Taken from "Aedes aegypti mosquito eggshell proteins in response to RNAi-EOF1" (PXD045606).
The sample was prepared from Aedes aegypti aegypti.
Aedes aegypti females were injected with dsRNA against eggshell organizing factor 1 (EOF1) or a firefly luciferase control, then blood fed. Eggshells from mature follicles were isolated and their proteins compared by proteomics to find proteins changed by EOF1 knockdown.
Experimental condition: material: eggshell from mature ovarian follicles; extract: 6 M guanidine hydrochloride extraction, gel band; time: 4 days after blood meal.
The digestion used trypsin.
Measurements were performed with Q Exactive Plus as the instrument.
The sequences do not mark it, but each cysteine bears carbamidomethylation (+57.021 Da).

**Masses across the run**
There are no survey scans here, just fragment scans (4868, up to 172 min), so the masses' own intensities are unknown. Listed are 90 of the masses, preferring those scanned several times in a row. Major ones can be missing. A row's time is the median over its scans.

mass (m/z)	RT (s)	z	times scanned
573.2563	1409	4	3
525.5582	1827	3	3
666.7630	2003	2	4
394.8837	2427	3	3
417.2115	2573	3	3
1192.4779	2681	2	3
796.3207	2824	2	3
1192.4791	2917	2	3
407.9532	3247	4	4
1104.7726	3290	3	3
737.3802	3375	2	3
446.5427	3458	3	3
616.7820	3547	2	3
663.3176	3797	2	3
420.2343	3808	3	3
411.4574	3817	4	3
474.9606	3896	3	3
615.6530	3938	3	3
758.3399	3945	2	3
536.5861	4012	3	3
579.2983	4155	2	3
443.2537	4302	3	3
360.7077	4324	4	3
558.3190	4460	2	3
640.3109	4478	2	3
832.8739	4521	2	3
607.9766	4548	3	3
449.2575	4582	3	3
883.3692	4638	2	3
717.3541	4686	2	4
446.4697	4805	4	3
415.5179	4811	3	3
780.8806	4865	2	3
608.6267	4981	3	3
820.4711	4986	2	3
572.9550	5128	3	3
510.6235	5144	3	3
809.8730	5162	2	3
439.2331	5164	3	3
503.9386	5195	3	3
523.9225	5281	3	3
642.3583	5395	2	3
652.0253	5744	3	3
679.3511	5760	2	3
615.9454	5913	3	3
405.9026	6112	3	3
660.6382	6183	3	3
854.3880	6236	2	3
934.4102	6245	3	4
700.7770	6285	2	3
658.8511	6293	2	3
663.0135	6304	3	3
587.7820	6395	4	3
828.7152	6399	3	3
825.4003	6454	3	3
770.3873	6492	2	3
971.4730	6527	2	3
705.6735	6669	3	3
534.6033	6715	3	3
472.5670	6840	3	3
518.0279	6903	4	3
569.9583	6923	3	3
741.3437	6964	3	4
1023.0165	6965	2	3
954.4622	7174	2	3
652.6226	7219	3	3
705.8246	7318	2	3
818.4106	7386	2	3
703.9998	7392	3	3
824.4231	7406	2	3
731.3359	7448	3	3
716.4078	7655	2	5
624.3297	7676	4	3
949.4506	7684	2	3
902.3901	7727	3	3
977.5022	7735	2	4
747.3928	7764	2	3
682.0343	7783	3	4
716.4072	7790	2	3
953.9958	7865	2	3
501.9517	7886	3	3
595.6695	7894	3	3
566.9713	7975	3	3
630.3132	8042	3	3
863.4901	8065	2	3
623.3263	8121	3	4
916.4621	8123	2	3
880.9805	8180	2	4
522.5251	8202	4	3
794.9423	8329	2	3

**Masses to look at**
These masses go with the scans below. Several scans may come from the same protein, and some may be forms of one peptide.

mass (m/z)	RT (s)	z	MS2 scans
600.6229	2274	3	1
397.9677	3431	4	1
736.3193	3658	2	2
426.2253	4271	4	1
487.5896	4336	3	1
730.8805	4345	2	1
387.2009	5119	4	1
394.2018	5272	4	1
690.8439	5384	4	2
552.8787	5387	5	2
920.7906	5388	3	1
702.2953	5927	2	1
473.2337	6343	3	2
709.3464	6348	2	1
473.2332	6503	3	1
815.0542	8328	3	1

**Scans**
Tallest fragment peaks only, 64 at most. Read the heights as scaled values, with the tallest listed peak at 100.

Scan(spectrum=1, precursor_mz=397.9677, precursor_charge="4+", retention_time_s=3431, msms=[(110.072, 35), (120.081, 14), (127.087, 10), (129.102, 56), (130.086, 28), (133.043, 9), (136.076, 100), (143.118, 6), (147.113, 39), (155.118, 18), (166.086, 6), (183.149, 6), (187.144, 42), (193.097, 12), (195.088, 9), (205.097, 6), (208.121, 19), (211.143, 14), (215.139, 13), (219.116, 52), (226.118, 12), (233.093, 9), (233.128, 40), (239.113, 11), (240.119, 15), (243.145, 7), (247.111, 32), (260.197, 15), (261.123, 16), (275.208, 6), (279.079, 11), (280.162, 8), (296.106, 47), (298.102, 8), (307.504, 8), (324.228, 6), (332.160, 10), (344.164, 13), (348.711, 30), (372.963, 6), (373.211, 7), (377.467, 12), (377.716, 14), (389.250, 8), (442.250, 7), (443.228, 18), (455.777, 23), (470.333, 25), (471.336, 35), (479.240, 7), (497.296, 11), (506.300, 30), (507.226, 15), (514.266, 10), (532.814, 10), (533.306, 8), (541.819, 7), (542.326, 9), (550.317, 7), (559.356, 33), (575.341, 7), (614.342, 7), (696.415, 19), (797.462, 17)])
Peptide candidates:
1. M[Oxidation]VPYATLTHGLNKK: near certain
Source protein: AAEL003110-PA (AaeL_AAEL003110, Q17GD7)
Interpreted peaks: Imm-H = 110.072; y1-H2O = 129.102; y1-NH3 = 130.086; Imm-Y = 136.076; y1 = 147.113; TL-CO internal = 187.144; HG internal = 195.088; TL internal = 215.139; a2 = 219.116; PY-CO internal = 233.128; TH internal = 239.113; NK internal = 243.145; b2 = 247.111; PY internal = 261.123; y2 = 275.208; PYA internal = 332.160; b3 = 344.164; y6(2+) = 348.711; y3 = 389.250; b4-CH4SO = 443.228; y8(2+) = 455.777; y9-H2O(2+) = 497.296; y9(2+) = 506.300; b4 = 507.226; b5-CH4SO = 514.266; y10-H2O(2+) = 532.814; y10-NH3(2+) = 533.306; y10(2+) = 541.819; y5-NH3 = 542.326; y5 = 559.356; y11-H2O(2+) = 614.342; y6 = 696.415; y7 = 797.462

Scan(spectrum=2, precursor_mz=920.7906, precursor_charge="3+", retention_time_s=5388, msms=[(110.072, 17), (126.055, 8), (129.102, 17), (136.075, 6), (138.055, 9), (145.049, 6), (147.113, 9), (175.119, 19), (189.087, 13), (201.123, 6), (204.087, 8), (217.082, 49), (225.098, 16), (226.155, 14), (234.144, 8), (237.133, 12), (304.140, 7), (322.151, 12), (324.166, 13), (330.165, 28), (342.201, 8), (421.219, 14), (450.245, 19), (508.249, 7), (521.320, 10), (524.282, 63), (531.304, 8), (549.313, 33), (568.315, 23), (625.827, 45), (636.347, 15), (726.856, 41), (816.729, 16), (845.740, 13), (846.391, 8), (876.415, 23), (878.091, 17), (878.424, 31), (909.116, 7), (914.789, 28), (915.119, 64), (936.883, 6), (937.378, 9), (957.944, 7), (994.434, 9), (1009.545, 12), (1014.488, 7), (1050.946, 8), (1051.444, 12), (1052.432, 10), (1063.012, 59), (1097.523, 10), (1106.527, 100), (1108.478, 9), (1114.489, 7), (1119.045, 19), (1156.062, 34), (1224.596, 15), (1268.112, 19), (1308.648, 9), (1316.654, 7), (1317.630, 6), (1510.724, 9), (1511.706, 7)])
Peptide candidates:
1. KPSHVSPLYPSDSDDRLNIDYSVR: near certain
Source protein: AAEL003110-PA (AaeL_AAEL003110, Q17GD7)
Interpreted peaks: Imm-H = 110.072; Imm-Y = 136.075; y1 = 175.119; SH internal = 225.098; b2 = 226.155; HV internal = 237.133; PSH-H2O internal = 304.140; PSH internal = 322.151; SHV internal = 324.166; PSHV internal = 421.219; b4 = 450.245; PSHVS internal = 508.249; a5 = 521.320; y4 = 524.282; b5-H2O = 531.304; b5 = 549.313; y9(2+) = 568.315; y10(2+) = 625.827; b6 = 636.347; y12(2+) = 726.856; y21(3+) = 816.729; y22(3+) = 845.740; y15(2+) = 876.415; y23(3+) = 878.091; y23(3+) M+1 = 878.424; prec-H2O(3+) = 914.789; prec-NH3(3+) = 915.119; y16(2+) = 957.944; b9 = 1009.545; y17(2+) = 1014.488; y18(2+) = 1063.012; y19-H2O(2+) = 1097.523; y19(2+) = 1106.527; b20(2+) = 1119.045; y20(2+) = 1156.062; y21(2+) = 1224.596; y22(2+) = 1268.112; b12 = 1308.648; b14 = 1510.724

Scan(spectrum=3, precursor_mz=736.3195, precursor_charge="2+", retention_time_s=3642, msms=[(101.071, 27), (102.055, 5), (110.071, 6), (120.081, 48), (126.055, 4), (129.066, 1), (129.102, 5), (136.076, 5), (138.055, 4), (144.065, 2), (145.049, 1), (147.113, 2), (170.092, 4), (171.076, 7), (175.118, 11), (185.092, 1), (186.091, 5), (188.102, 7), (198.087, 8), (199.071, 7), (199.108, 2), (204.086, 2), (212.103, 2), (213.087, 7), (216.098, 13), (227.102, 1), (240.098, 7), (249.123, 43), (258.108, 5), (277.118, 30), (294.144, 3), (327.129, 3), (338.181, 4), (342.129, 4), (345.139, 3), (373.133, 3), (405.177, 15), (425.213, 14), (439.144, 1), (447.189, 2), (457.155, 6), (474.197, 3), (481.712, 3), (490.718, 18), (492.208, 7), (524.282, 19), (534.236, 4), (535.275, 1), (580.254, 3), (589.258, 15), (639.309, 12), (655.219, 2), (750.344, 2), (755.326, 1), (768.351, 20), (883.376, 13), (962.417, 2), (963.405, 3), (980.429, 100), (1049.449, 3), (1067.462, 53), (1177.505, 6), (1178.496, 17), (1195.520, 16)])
Peptide candidates:
1. FEQSPDEDVSYR: near certain
Source protein: AAEL003110-PA (AaeL_AAEL003110, Q17GD7)
Interpreted peaks: Imm-Q = 101.071; Imm-E = 102.055; Imm-F = 120.081; Imm-Y = 136.076; y1 = 175.118; SP internal = 185.092; QS-CO internal = 188.102; QS-H2O internal = 198.087; PD internal = 213.087; QS internal = 216.098; EQ-H2O internal = 240.098; a2 = 249.123; EQ internal = 258.108; b2 = 277.118; EQS-H2O internal = 327.129; y2 = 338.181; PDE internal = 342.129; EQS internal = 345.139; b3 = 405.177; y3 = 425.213; PDED internal = 457.155; b4-H2O = 474.197; y8-H2O(2+) = 481.712; y8(2+) = 490.718; b4 = 492.208; y4 = 524.282; y9(2+) = 534.236; b5 = 589.258; y5 = 639.309; y6-H2O = 750.344; y6 = 768.351; y7 = 883.376; y8-H2O = 962.417; y8-NH3 = 963.405; y8 = 980.429; y9-H2O = 1049.449; y9 = 1067.462; y10-H2O = 1177.505; y10-NH3 = 1178.496; y10 = 1195.520

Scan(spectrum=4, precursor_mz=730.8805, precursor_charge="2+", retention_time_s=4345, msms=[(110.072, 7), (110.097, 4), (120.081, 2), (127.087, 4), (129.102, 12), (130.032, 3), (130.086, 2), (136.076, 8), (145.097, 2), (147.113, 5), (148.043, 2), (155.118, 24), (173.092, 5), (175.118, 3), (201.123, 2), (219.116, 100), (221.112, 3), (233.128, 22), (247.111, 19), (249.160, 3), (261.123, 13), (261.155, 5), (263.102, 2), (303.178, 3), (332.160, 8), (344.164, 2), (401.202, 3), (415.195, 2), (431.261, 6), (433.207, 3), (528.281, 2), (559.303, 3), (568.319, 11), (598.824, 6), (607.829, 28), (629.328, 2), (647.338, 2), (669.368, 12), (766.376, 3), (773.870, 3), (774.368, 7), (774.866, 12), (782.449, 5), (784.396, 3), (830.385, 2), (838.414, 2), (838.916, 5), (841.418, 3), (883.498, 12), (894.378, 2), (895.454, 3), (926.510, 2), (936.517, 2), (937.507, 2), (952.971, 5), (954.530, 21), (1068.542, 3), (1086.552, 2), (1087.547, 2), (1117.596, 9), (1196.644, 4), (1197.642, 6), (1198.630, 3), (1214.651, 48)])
Compared with scan 1, this peptide measures about 128.10 Da lighter. Recurring here: that scan's b2, b3 and y1. Shifted by that mass: scan 1's y3 to 261.155 (y2 here), y5 to 431.261 (y4 here), y6 to 568.319 (y5 here), y7 to 669.368 (y6 here).
Peptide candidates:
1. M[Oxidation]VPYATLTHGLNK: near certain
Source protein: AAEL003110-PA (AaeL_AAEL003110, Q17GD7)
Interpreted peaks: Imm-H = 110.072; y1-H2O = 129.102; y1-NH3 = 130.086; Imm-Y = 136.076; AT-CO internal = 145.097; y1 = 147.113; AT internal = 173.092; a2 = 219.116; PY-CO internal = 233.128; b2 = 247.111; PY internal = 261.123; y2 = 261.155; PYA internal = 332.160; b3 = 344.164; y4 = 431.261; PYAT internal = 433.207; y10(2+) = 559.303; y5 = 568.319; y11-H2O(2+) = 598.824; y11(2+) = 607.829; PYATLT internal = 647.338; y6 = 669.368; y7 = 782.449; y8 = 883.498; y9-H2O = 936.517; y9-NH3 = 937.507; y9 = 954.530; y10 = 1117.596; y11-H2O = 1196.644; y11-H2O M+1 = 1197.642; y11 = 1214.651

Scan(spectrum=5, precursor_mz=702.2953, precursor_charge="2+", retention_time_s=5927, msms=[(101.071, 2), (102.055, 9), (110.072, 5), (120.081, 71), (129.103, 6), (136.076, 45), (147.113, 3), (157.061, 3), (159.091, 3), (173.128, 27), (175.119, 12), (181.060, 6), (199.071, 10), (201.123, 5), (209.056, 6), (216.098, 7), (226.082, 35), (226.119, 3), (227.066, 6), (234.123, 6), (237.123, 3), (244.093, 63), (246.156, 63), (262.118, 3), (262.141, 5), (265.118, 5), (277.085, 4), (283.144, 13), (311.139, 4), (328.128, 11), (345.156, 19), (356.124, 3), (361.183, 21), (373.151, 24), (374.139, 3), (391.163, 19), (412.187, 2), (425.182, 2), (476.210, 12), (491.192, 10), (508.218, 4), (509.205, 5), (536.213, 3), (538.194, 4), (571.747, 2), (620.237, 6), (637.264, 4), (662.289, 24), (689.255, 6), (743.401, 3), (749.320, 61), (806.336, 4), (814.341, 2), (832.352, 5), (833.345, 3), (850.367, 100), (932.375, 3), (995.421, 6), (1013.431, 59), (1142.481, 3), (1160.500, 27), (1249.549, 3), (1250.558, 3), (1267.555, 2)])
Peptide candidates:
1. ENFYTSWDDAR: near certain
Source protein: AAEL003110-PA (AaeL_AAEL003110, Q17GD7)
Interpreted peaks: a1 = 102.055; Imm-F = 120.081; Imm-Y = 136.076; Imm-W = 159.091; y1 = 175.119; a2 = 216.098; b2-H2O = 226.082; b2-NH3 = 227.066; NF-CO internal = 234.123; YT-CO internal = 237.123; b2 = 244.093; y2 = 246.156; NF internal = 262.118; YT internal = 265.118; FY-CO internal = 283.144; FY internal = 311.139; y3 = 361.183; b3-H2O = 373.151; b3 = 391.163; FYT internal = 412.187; NFY internal = 425.182; y4 = 476.210; b4-H2O = 536.213; y9-H2O(2+) = 571.747; b5-H2O = 637.264; y5 = 662.289; y6 = 749.320; y7-H2O = 832.352; y7-NH3 = 833.345; y7 = 850.367; y8-H2O = 995.421; y8 = 1013.431; y9-H2O = 1142.481; y9 = 1160.500

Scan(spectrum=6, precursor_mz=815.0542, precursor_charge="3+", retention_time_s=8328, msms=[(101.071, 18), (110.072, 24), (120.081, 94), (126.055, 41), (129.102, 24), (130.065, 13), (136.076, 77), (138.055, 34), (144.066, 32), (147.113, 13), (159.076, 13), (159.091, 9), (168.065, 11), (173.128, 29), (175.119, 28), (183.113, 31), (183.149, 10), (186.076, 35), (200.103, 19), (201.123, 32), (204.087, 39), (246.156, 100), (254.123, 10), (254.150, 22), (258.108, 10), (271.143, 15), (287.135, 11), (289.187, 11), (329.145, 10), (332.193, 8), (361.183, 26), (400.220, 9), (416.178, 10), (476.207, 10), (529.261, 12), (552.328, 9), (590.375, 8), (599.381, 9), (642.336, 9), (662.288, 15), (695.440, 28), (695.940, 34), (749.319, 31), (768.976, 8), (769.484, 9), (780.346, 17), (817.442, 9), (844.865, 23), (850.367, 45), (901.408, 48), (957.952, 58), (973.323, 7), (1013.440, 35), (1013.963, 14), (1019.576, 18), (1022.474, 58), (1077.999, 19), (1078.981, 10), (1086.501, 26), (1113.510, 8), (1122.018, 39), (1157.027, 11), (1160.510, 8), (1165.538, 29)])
Against scan 5, the neutral mass is about 1039.56 Da heavier. The peaks in common include scan 5's y2, y3, y4, y5, y6, y7, y8 and y9.
Peptide candidates:
1. LSAQEIIERENFYTSWDDAR: near certain
Source protein: AAEL003110-PA (AaeL_AAEL003110, Q17GD7)
Interpreted peaks: Imm-Q = 101.071; Imm-F = 120.081; Imm-Y = 136.076; SA internal = 159.076; Imm-W = 159.091; a2 = 173.128; y1 = 175.119; b2-H2O = 183.113; AQ internal = 200.103; b2 = 201.123; y2 = 246.156; b3-H2O = 254.150; QE internal = 258.108; SAQ internal = 287.135; AQE internal = 329.145; y3 = 361.183; b4 = 400.220; SAQE internal = 416.178; y4 = 476.207; b5 = 529.261; y5 = 662.288; y6 = 749.319; y12(2+) = 780.346; y13(2+) = 844.865; y7 = 850.367; y14(2+) = 901.408; y15(2+) = 957.952; y8 = 1013.440; y16-NH3(2+) = 1013.963; y16(2+) = 1022.474; y17(2+) = 1086.501; y18-NH3(2+) = 1113.510; y18(2+) = 1122.018; y19-NH3(2+) = 1157.027; y9 = 1160.510; y19(2+) = 1165.538

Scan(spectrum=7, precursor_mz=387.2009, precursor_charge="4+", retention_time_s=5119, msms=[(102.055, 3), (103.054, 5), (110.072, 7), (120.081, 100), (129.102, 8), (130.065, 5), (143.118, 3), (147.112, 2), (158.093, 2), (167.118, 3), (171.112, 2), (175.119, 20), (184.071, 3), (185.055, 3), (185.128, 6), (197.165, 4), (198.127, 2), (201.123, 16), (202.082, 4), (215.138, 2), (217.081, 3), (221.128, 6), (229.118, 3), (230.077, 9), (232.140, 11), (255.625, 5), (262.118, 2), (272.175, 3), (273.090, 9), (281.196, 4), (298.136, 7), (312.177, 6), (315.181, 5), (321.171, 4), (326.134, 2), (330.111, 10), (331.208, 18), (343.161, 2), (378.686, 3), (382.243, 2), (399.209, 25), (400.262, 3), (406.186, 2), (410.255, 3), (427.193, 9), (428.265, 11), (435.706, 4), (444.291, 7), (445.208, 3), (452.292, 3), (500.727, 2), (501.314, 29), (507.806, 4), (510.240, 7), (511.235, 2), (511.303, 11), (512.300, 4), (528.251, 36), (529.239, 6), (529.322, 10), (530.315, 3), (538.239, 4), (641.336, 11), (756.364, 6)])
Peptide candidates:
1. KWITFNDIESHR: likely
2. KWITFNDLESHR: long shot
I/L variants: identical fragment masses.
Source protein: AAEL003110-PA (AaeL_AAEL003110, Q17GD7)
Interpreted peaks, taking the likeliest candidate: Imm-E = 102.055; Imm-H = 110.072; Imm-F = 120.081; b2(2+) = 158.093; y1 = 175.119; DI-CO internal = 201.123; ND-CO internal = 202.082; IT internal = 215.138; ES internal = 217.081; DI internal = 229.118; ND internal = 230.077; y4-H2O(2+) = 255.625; FN internal = 262.118; y2 = 312.177; b2 = 315.181; y5(2+) = 321.171; NDI internal = 343.161; y6(2+) = 378.686; y3 = 399.209; b3-H2O = 410.255; y7-NH3(2+) = 427.193; b3 = 428.265; y7(2+) = 435.706; y8-NH3(2+) = 500.727; y4-H2O = 510.240; b4-H2O = 511.303; y4 = 528.251; y5 = 641.336; y6 = 756.364

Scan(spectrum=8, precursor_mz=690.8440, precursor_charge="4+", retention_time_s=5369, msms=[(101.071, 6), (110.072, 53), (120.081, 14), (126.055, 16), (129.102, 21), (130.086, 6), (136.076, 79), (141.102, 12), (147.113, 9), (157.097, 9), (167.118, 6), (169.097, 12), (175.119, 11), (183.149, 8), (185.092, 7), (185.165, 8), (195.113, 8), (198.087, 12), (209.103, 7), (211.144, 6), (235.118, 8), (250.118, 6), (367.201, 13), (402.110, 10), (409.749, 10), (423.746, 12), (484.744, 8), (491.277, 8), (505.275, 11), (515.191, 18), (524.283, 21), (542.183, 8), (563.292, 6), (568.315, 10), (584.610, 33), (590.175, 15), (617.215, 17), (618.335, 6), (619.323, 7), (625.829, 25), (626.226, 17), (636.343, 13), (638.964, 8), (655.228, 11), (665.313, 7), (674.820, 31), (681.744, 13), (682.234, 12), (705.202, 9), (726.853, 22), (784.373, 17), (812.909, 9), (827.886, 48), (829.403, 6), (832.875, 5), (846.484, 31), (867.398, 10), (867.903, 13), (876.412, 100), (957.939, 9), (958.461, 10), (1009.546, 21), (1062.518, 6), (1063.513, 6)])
The same neutral mass as scan 2, in a different charge state and at about the same time. Recurring here: scan 2's b9, y1, y4, y9(2+), y10(2+), y12(2+), y15(2+) and y16(2+).
Peptide candidates:
1. KPSHVSPLYPSDSDDRLNIDYSVR: near certain
Source protein: AAEL003110-PA (AaeL_AAEL003110, Q17GD7)
Interpreted peaks: Imm-H = 110.072; Imm-Y = 136.076; b3(2+) = 157.097; y1 = 175.119; PL-CO internal = 183.149; PS internal = 185.092; PL internal = 211.144; b7(2+) = 367.201; b8(2+) = 423.746; b9(2+) = 505.275; y4 = 524.283; y9(2+) = 568.315; y15(3+) = 584.610; b6-H2O = 618.335; b6-NH3 = 619.323; y10(2+) = 625.829; b6 = 636.343; y16(3+) = 638.964; y11-NH3(2+) = 674.820; y12(2+) = 726.853; y13(2+) = 784.373; y14(2+) = 827.886; b8 = 846.484; y15-H2O(2+) = 867.398; y15-NH3(2+) = 867.903; y15(2+) = 876.412; y16(2+) = 957.939; b9 = 1009.546

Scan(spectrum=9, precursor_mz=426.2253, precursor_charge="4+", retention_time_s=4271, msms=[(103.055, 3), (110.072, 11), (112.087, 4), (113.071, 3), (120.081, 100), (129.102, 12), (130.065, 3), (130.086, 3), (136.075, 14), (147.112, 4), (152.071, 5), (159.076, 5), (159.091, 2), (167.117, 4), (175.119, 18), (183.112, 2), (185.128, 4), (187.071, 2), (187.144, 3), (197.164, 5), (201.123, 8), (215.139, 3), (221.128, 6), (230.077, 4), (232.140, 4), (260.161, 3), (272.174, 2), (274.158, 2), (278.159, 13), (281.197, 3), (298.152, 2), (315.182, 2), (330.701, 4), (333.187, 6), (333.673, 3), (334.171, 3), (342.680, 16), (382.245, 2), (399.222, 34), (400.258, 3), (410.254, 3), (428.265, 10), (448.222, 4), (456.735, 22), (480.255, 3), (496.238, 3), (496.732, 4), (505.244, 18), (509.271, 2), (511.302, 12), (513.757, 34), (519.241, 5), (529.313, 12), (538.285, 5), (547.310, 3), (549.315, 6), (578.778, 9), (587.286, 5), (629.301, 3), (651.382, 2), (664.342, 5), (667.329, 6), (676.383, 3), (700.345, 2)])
Peptide candidates:
1. KWITFNDIESHRR: near certain
Source protein: AAEL003110-PA (AaeL_AAEL003110, Q17GD7)
Interpreted peaks: Imm-H = 110.072; Imm-R-NH3 = 112.087; Imm-F = 120.081; Imm-W = 159.091; y1 = 175.119; IT-CO internal = 187.144; IT internal = 215.139; ND internal = 230.077; y4(2+) = 278.159; b2-NH3 = 298.152; b2 = 315.182; y5-H2O(2+) = 333.673; y5-NH3(2+) = 334.171; y5(2+) = 342.680; y6(2+) = 399.222; b3-H2O = 410.254; b3 = 428.265; y7-NH3(2+) = 448.222; y7(2+) = 456.735; y8-NH3(2+) = 505.244; b4-H2O = 511.302; y8(2+) = 513.757; b4 = 529.313; y4-NH3 = 538.285; y9-NH3(2+) = 578.778; y9(2+) = 587.286; y10-NH3(2+) = 629.301; y5-NH3 = 667.329; b5 = 676.383

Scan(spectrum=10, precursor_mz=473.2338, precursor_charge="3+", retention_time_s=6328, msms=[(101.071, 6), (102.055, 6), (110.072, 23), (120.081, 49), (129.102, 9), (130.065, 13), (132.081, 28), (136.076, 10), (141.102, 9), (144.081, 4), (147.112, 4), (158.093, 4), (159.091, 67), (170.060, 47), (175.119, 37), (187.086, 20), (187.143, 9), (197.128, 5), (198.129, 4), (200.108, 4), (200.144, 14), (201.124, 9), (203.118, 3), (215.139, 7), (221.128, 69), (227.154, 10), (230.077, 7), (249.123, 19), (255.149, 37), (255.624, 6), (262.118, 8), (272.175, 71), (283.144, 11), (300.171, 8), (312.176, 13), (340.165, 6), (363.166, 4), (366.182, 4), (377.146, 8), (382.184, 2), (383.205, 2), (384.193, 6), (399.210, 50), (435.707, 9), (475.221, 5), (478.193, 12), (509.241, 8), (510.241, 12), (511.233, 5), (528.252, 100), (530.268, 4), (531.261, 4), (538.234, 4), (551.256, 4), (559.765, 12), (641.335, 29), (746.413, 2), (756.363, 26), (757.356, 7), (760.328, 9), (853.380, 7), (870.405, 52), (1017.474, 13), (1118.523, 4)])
Peptide candidates:
1. WITFNDIESHR: likely
2. WITFNDLESHR: long shot
I/L variants: identical fragment masses.
Source protein: AAEL003110-PA (AaeL_AAEL003110, Q17GD7)
Interpreted peaks, taking the likeliest candidate: Imm-E = 102.055; Imm-H = 110.072; Imm-F = 120.081; y1-NH3 = 158.093; Imm-W = 159.091; y1 = 175.119; IT-CO internal = 187.143; IT-H2O internal = 197.128; y3(2+) = 200.108; IT internal = 215.139; TF-CO internal = 221.128; ND internal = 230.077; TF internal = 249.123; y4-H2O(2+) = 255.624; FN internal = 262.118; a2 = 272.175; b2 = 300.171; y2 = 312.176; TFN internal = 363.166; FND internal = 377.146; y3-NH3 = 382.184; b3-H2O = 383.205; y3 = 399.210; y7(2+) = 435.707; TFND internal = 478.193; y8(2+) = 509.241; y4-H2O = 510.241; y4 = 528.252; y9-NH3(2+) = 551.256; y9(2+) = 559.765; y5 = 641.335; y6 = 756.363; b6-NH3 = 760.328; y7-NH3 = 853.380; y7 = 870.405; y8 = 1017.474; y9 = 1118.523

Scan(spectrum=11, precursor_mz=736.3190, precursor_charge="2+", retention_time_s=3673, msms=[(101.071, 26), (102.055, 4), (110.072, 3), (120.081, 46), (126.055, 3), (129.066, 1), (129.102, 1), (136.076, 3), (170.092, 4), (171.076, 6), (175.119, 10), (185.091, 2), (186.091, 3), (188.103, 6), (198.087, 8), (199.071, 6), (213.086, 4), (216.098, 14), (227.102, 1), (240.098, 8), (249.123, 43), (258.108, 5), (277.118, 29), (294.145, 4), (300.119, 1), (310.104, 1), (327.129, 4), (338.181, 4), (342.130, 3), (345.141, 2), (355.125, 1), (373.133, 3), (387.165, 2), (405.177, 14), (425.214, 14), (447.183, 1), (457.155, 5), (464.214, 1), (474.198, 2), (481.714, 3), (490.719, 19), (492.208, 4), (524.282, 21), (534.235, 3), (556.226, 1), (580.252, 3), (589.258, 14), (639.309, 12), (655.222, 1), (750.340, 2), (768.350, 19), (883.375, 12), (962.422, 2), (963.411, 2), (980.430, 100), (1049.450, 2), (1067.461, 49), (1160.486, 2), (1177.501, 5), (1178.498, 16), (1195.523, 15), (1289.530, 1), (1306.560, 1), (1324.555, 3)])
The same precursor as scan 3. Recurring here: scan 3's y5, y6, y7, y8, y8(2+), y9, y9(2+) and y10.
Peptide candidates:
1. FEQSPDEDVSYR: near certain
Source protein: AAEL003110-PA (AaeL_AAEL003110, Q17GD7)
Interpreted peaks: Imm-Q = 101.071; Imm-E = 102.055; Imm-F = 120.081; Imm-Y = 136.076; y1 = 175.119; SP internal = 185.091; QS-CO internal = 188.103; QS-H2O internal = 198.087; PD internal = 213.086; QS internal = 216.098; EQ-H2O internal = 240.098; a2 = 249.123; EQ internal = 258.108; b2 = 277.118; SPD internal = 300.119; EQS-H2O internal = 327.129; y2 = 338.181; PDE internal = 342.130; EQS internal = 345.141; b3-H2O = 387.165; b3 = 405.177; y3 = 425.214; PDED internal = 457.155; a4 = 464.214; b4-H2O = 474.198; y8-H2O(2+) = 481.714; y8(2+) = 490.719; b4 = 492.208; y4 = 524.282; y9(2+) = 534.235; PDEDV internal = 556.226; b5 = 589.258; y5 = 639.309; y6-H2O = 750.340; y6 = 768.350; y7 = 883.375; y8-H2O = 962.422; y8-NH3 = 963.411; y8 = 980.430; y9-H2O = 1049.450; y9 = 1067.461; y10-H2O = 1177.501; y10-NH3 = 1178.498; y10 = 1195.523; y11-H2O = 1306.560; y11 = 1324.555

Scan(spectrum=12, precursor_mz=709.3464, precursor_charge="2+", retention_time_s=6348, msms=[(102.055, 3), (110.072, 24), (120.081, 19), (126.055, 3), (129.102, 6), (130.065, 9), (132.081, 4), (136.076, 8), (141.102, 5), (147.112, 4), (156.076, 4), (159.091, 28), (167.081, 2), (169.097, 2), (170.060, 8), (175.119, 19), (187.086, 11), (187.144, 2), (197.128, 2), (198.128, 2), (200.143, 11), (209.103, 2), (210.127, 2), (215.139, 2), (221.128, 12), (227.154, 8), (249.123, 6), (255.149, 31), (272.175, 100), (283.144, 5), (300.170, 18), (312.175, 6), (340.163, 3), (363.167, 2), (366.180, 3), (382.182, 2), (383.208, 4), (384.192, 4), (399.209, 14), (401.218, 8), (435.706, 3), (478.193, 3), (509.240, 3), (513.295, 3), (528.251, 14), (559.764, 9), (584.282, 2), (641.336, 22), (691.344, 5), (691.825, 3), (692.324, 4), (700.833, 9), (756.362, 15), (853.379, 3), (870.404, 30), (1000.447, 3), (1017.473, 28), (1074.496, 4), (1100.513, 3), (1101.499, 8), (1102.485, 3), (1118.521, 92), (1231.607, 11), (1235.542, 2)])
Peptide candidates:
1. WITFNDIESHR: likely
2. WITFNDLESHR: long shot
I/L variants: identical fragment masses.
Source protein: AAEL003110-PA (AaeL_AAEL003110, Q17GD7)
Interpreted peaks, taking the likeliest candidate: Imm-E = 102.055; Imm-H = 110.072; Imm-F = 120.081; Imm-W = 159.091; y1 = 175.119; IT-CO internal = 187.144; IT-H2O internal = 197.128; IT internal = 215.139; TF-CO internal = 221.128; TF internal = 249.123; a2 = 272.175; b2 = 300.170; y2 = 312.175; TFN internal = 363.167; y3-NH3 = 382.182; b3-H2O = 383.208; y3 = 399.209; b3 = 401.218; y7(2+) = 435.706; TFND internal = 478.193; y8(2+) = 509.240; y4 = 528.251; y9(2+) = 559.764; y5 = 641.336; prec-NH3(2+) = 700.833; y6 = 756.362; y7-NH3 = 853.379; y7 = 870.404; y8-NH3 = 1000.447; y8 = 1017.473; y9-H2O = 1100.513; y9-NH3 = 1101.499; y9 = 1118.521; y10 = 1231.607

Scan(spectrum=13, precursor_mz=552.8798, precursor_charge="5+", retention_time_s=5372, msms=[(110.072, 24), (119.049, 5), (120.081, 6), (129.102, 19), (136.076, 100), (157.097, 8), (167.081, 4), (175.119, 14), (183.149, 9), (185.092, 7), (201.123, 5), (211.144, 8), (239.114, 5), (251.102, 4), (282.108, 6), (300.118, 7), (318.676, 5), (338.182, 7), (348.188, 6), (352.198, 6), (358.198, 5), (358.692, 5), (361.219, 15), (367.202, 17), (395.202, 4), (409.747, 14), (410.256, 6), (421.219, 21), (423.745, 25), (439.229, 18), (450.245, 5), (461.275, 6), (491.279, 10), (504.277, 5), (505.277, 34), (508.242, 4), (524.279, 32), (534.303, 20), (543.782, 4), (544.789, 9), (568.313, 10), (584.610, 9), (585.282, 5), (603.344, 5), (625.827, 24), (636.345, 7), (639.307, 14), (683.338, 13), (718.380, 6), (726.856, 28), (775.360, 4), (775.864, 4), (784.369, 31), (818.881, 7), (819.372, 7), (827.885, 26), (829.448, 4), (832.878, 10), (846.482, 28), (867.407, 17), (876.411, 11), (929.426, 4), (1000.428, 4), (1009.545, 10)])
Same neutral mass as scan 2, at another charge and at about the same time. Shared peaks include scan 2's b6, b9, y1, y4, y9(2+), y10(2+), y12(2+) and y15(2+).
Peptide candidates:
1. KPSHVSPLYPSDSDDRLNIDYSVR: near certain
Source protein: AAEL003110-PA (AaeL_AAEL003110, Q17GD7)
Interpreted peaks: Imm-H = 110.072; Imm-Y = 136.076; b3(2+) = 157.097; PS-H2O internal = 167.081; y1 = 175.119; PL-CO internal = 183.149; PS internal = 185.092; PL internal = 211.144; YS internal = 251.102; PSD-H2O internal = 282.108; PSD internal = 300.118; b6(2+) = 318.676; b7-H2O(2+) = 358.198; b7-NH3(2+) = 358.692; y3 = 361.219; b7(2+) = 367.202; PSHV internal = 421.219; b8(2+) = 423.745; b4 = 450.245; b9(2+) = 505.277; y4 = 524.279; y9(2+) = 568.313; y15(3+) = 584.610; y10(2+) = 625.827; b6 = 636.345; y5 = 639.307; y11(2+) = 683.338; y12(2+) = 726.856; y13-H2O(2+) = 775.360; y13-H2O(2+) M+1 = 775.864; y13(2+) = 784.369; y14-H2O(2+) = 818.881; y14-NH3(2+) = 819.372; y14(2+) = 827.885; b8-NH3 = 829.448; b8 = 846.482; y15-H2O(2+) = 867.407; y15(2+) = 876.411; b9 = 1009.545

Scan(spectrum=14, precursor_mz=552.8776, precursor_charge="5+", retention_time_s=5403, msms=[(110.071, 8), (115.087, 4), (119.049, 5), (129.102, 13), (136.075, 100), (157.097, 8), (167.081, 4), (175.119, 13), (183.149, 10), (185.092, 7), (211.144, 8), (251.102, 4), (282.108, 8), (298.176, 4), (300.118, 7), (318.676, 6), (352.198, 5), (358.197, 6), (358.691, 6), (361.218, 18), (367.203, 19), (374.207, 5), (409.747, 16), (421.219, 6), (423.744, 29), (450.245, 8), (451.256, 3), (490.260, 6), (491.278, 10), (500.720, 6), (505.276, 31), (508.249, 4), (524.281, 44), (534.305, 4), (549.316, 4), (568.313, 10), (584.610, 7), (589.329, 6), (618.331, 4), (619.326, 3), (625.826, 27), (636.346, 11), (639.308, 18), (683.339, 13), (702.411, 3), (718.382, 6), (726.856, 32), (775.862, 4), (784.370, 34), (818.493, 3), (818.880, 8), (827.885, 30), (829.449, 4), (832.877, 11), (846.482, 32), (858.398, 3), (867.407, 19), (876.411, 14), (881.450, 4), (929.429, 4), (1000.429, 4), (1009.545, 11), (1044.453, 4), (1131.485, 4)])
The same neutral mass as scan 2, in a different charge state and at about the same time. Recurring here: scan 2's b6, b9, y1, y4, y9(2+), y10(2+), y12(2+) and y15(2+).
Peptide candidates:
1. KPSHVSPLYPSDSDDRLNIDYSVR: near certain
Source protein: AAEL003110-PA (AaeL_AAEL003110, Q17GD7)
Interpreted peaks: Imm-H = 110.071; Imm-Y = 136.075; b3(2+) = 157.097; PS-H2O internal = 167.081; y1 = 175.119; PL-CO internal = 183.149; PS internal = 185.092; PL internal = 211.144; YS internal = 251.102; PSD-H2O internal = 282.108; SPL internal = 298.176; PSD internal = 300.118; b6(2+) = 318.676; b7-H2O(2+) = 358.197; b7-NH3(2+) = 358.691; y3 = 361.218; b7(2+) = 367.203; PLY internal = 374.207; PSHV internal = 421.219; b8(2+) = 423.744; b4 = 450.245; y8(2+) = 490.260; b9(2+) = 505.276; PSHVS internal = 508.249; y4 = 524.281; b5 = 549.316; y9(2+) = 568.313; y15(3+) = 584.610; b6-H2O = 618.331; y10(2+) = 625.826; b6 = 636.346; y5 = 639.308; y11(2+) = 683.339; y12(2+) = 726.856; y13-NH3(2+) = 775.862; y13(2+) = 784.370; y14-H2O(2+) = 818.880; y14(2+) = 827.885; b8-NH3 = 829.449; b8 = 846.482; y15-H2O(2+) = 867.407; y15(2+) = 876.411; b9 = 1009.545

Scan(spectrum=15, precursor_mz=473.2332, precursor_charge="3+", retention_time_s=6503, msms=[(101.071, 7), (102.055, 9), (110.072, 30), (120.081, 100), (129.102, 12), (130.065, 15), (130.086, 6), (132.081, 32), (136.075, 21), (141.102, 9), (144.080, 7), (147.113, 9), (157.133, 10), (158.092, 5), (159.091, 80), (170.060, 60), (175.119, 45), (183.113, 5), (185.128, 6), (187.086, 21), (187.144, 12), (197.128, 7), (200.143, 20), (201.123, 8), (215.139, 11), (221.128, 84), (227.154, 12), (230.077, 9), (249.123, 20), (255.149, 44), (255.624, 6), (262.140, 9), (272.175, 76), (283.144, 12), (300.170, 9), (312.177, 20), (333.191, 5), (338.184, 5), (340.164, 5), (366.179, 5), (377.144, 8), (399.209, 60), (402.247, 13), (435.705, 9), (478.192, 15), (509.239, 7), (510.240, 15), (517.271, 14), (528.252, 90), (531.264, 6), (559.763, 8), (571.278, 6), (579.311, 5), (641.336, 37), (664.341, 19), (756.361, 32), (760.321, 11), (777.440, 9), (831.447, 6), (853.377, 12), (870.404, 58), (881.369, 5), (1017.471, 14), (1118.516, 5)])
Peptide candidates:
1. WITFNDIESHR: likely
2. WITFNDLESHR: long shot
I/L variants: identical fragment masses.
Source protein: AAEL003110-PA (AaeL_AAEL003110, Q17GD7)
Interpreted peaks, taking the likeliest candidate: Imm-E = 102.055; Imm-H = 110.072; Imm-F = 120.081; y1-NH3 = 158.092; Imm-W = 159.091; y1 = 175.119; IT-CO internal = 187.144; IT-H2O internal = 197.128; IT internal = 215.139; TF-CO internal = 221.128; ND internal = 230.077; TF internal = 249.123; y4-H2O(2+) = 255.624; a2 = 272.175; b2 = 300.170; y2 = 312.177; FND internal = 377.144; y3 = 399.209; y7(2+) = 435.705; TFND internal = 478.192; y8(2+) = 509.239; y4-H2O = 510.240; y4 = 528.252; y9(2+) = 559.763; y5 = 641.336; y6 = 756.361; b6-NH3 = 760.321; y7-NH3 = 853.377; y7 = 870.404; y8 = 1017.471; y9 = 1118.516

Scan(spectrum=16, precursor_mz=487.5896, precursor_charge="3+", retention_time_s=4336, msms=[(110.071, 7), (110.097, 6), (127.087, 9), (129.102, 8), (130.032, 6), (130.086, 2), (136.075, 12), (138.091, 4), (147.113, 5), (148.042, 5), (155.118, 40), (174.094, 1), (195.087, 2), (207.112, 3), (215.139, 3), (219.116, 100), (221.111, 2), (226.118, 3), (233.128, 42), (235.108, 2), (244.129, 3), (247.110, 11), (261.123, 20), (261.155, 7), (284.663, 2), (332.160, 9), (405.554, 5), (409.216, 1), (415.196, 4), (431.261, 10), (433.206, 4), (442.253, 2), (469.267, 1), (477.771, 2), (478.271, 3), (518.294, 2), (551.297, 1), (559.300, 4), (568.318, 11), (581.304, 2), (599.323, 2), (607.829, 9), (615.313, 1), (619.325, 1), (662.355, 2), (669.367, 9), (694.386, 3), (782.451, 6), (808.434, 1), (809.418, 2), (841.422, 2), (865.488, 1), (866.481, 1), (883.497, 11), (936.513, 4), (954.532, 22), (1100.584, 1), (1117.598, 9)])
The same neutral mass as scan 4, in a different charge state and at about the same time. Recurring here: that scan's y5, y6, y7, y8, y9, y10, y10(2+) and y11(2+).
Peptide candidates:
1. M[Oxidation]VPYATLTHGLNK: near certain
Source protein: AAEL003110-PA (AaeL_AAEL003110, Q17GD7)
Interpreted peaks: Imm-H = 110.071; y1-H2O = 129.102; y1-NH3 = 130.086; Imm-Y = 136.075; y1 = 147.113; HG internal = 195.087; YA-CO internal = 207.112; TL internal = 215.139; a2 = 219.116; PY-CO internal = 233.128; YA internal = 235.108; y2-NH3 = 244.129; b2 = 247.110; PY internal = 261.123; y2 = 261.155; y5(2+) = 284.663; PYA internal = 332.160; y11(3+) = 405.554; LTHG internal = 409.216; y4 = 431.261; PYAT internal = 433.206; y8(2+) = 442.253; y9(2+) = 477.771; y5-NH3 = 551.297; y10(2+) = 559.300; y5 = 568.318; y11(2+) = 607.829; b6-CH4SO = 615.313; y6 = 669.367; y7 = 782.451; y8-H2O = 865.488; y8 = 883.497; y9 = 954.532; y10 = 1117.598

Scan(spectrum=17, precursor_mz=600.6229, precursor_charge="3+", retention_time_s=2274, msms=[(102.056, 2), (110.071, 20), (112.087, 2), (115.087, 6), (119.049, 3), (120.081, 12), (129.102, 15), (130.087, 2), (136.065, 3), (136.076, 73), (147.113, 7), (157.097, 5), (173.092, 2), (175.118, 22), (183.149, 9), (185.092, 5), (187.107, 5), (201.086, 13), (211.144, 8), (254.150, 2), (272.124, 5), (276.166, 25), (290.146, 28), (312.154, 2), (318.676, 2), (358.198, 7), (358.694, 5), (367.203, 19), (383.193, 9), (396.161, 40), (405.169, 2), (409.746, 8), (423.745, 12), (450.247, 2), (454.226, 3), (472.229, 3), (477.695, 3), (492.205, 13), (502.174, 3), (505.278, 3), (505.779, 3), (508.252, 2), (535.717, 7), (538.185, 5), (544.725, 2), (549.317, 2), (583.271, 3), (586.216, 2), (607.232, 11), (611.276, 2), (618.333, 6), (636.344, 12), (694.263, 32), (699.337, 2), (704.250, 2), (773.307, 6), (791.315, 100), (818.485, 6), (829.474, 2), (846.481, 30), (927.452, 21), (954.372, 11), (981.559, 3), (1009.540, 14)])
Compared with scan 8, this peptide measures about 960.50 Da lighter. Shared peaks include that scan's b3(2+), b6, b7(2+), b8, b8(2+), b9, b9(2+) and y1. Shifted by that mass, divided by the ion's charge: that scan's y15(2+) to 396.161 (y7(2+) here), y16(2+) to 477.695 (y8(2+) here).
Peptide candidates:
1. KPSHVSPLYPSDSDDR: near certain
Source protein: AAEL003110-PA (AaeL_AAEL003110, Q17GD7)
Interpreted peaks: Imm-H = 110.071; Imm-R-NH3 = 112.087; Imm-Y = 136.076; b3(2+) = 157.097; y1 = 175.118; PL-CO internal = 183.149; PS internal = 185.092; VS internal = 187.107; PL internal = 211.144; y2 = 290.146; b6(2+) = 318.676; b7-H2O(2+) = 358.198; b7-NH3(2+) = 358.694; b7(2+) = 367.203; y7(2+) = 396.161; y3 = 405.169; b8(2+) = 423.745; b4 = 450.247; y8(2+) = 477.695; y4 = 492.205; PSDSD internal = 502.174; b9(2+) = 505.278; b9(2+) M+1 = 505.779; PSHVS internal = 508.252; b5 = 549.317; y5 = 607.232; b6-H2O = 618.333; b6 = 636.344; y6 = 694.263; y7-H2O = 773.307; y7 = 791.315; a8 = 818.485; b8 = 846.481; y8 = 954.372; b9 = 1009.540

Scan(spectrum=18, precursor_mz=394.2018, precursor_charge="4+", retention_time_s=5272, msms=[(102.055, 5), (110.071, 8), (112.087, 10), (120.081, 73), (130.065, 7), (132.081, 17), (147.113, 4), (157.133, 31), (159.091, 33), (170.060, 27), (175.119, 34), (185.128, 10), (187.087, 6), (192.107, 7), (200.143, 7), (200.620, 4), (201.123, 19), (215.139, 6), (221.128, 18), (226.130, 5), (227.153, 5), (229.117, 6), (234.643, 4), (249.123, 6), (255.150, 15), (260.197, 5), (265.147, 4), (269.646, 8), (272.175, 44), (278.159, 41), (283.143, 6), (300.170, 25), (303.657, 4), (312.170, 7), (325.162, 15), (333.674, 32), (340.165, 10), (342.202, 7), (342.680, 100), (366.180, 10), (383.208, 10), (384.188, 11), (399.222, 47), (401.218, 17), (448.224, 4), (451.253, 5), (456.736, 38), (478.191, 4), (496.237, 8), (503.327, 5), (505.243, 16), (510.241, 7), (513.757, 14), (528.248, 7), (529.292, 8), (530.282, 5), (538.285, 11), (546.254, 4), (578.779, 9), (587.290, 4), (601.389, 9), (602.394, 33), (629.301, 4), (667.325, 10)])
Compared with scan 9, the neutral mass is about 128.09 Da lighter. Shared peaks include scan 9's y1, y4(2+), y5(2+), y6(2+), y7(2+), y8(2+) and y9(2+). Shifted by that mass: scan 9's b3 to 300.170 (b2 here), b4 to 401.218 (b3 here).
Peptide candidates:
1. WITFNDIESHRR: near certain
Source protein: AAEL003110-PA (AaeL_AAEL003110, Q17GD7)
Interpreted peaks: Imm-E = 102.055; Imm-H = 110.071; Imm-R-NH3 = 112.087; Imm-F = 120.081; Imm-W = 159.091; y1 = 175.119; DI-CO internal = 201.123; IT internal = 215.139; TF-CO internal = 221.128; y3-NH3(2+) = 226.130; DI internal = 229.117; y3(2+) = 234.643; TF internal = 249.123; y4-NH3(2+) = 269.646; a2 = 272.175; y4(2+) = 278.159; b2 = 300.170; y5-H2O(2+) = 333.674; y5(2+) = 342.680; b3-H2O = 383.208; y6(2+) = 399.222; b3 = 401.218; y7-NH3(2+) = 448.224; y3-NH3 = 451.253; y7(2+) = 456.736; TFND internal = 478.191; y8-NH3(2+) = 505.243; ESHR internal = 510.241; y8(2+) = 513.757; y4-NH3 = 538.285; y9-NH3(2+) = 578.779; y9(2+) = 587.290; y10-NH3(2+) = 629.301; y5-NH3 = 667.325

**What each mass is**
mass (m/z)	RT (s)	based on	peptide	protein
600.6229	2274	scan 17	KPSHVSPLYPSDSDDR	AAEL003110-PA (Q17GD7)
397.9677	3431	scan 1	M[Oxidation]VPYATLTHGLNKK	AAEL003110-PA (Q17GD7)
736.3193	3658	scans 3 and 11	FEQSPDEDVSYR	AAEL003110-PA (Q17GD7)
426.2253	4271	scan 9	KWITFNDIESHRR	AAEL003110-PA (Q17GD7)
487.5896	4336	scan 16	M[Oxidation]VPYATLTHGLNK	AAEL003110-PA (Q17GD7)
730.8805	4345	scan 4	M[Oxidation]VPYATLTHGLNK	AAEL003110-PA (Q17GD7)
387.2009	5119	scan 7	KWITFNDIESHR (I or L uncertain)	AAEL003110-PA (Q17GD7)
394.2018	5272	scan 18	WITFNDIESHRR	AAEL003110-PA (Q17GD7)
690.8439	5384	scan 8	KPSHVSPLYPSDSDDRLNIDYSVR	AAEL003110-PA (Q17GD7)
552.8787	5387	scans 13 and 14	KPSHVSPLYPSDSDDRLNIDYSVR	AAEL003110-PA (Q17GD7)
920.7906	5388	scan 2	KPSHVSPLYPSDSDDRLNIDYSVR	AAEL003110-PA (Q17GD7)
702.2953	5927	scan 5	ENFYTSWDDAR	AAEL003110-PA (Q17GD7)
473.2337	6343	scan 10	WITFNDIESHR (I or L uncertain)	AAEL003110-PA (Q17GD7)
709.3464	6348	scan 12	WITFNDIESHR (I or L uncertain)	AAEL003110-PA (Q17GD7)
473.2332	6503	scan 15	WITFNDIESHR (I or L uncertain)	AAEL003110-PA (Q17GD7)
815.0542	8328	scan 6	LSAQEIIERENFYTSWDDAR	AAEL003110-PA (Q17GD7)

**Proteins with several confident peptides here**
- Scans 1, 2, 3, 4, 5, 6, 7, 8, 9, 10, 11, 12, 13, 14, 15, 16, 17 and 18: 11 peptides of AAEL003110-PA (AaeL_AAEL003110, Q17GD7). These scans cover residues 673-696, 741-786 and 880-891 of its 919 residues.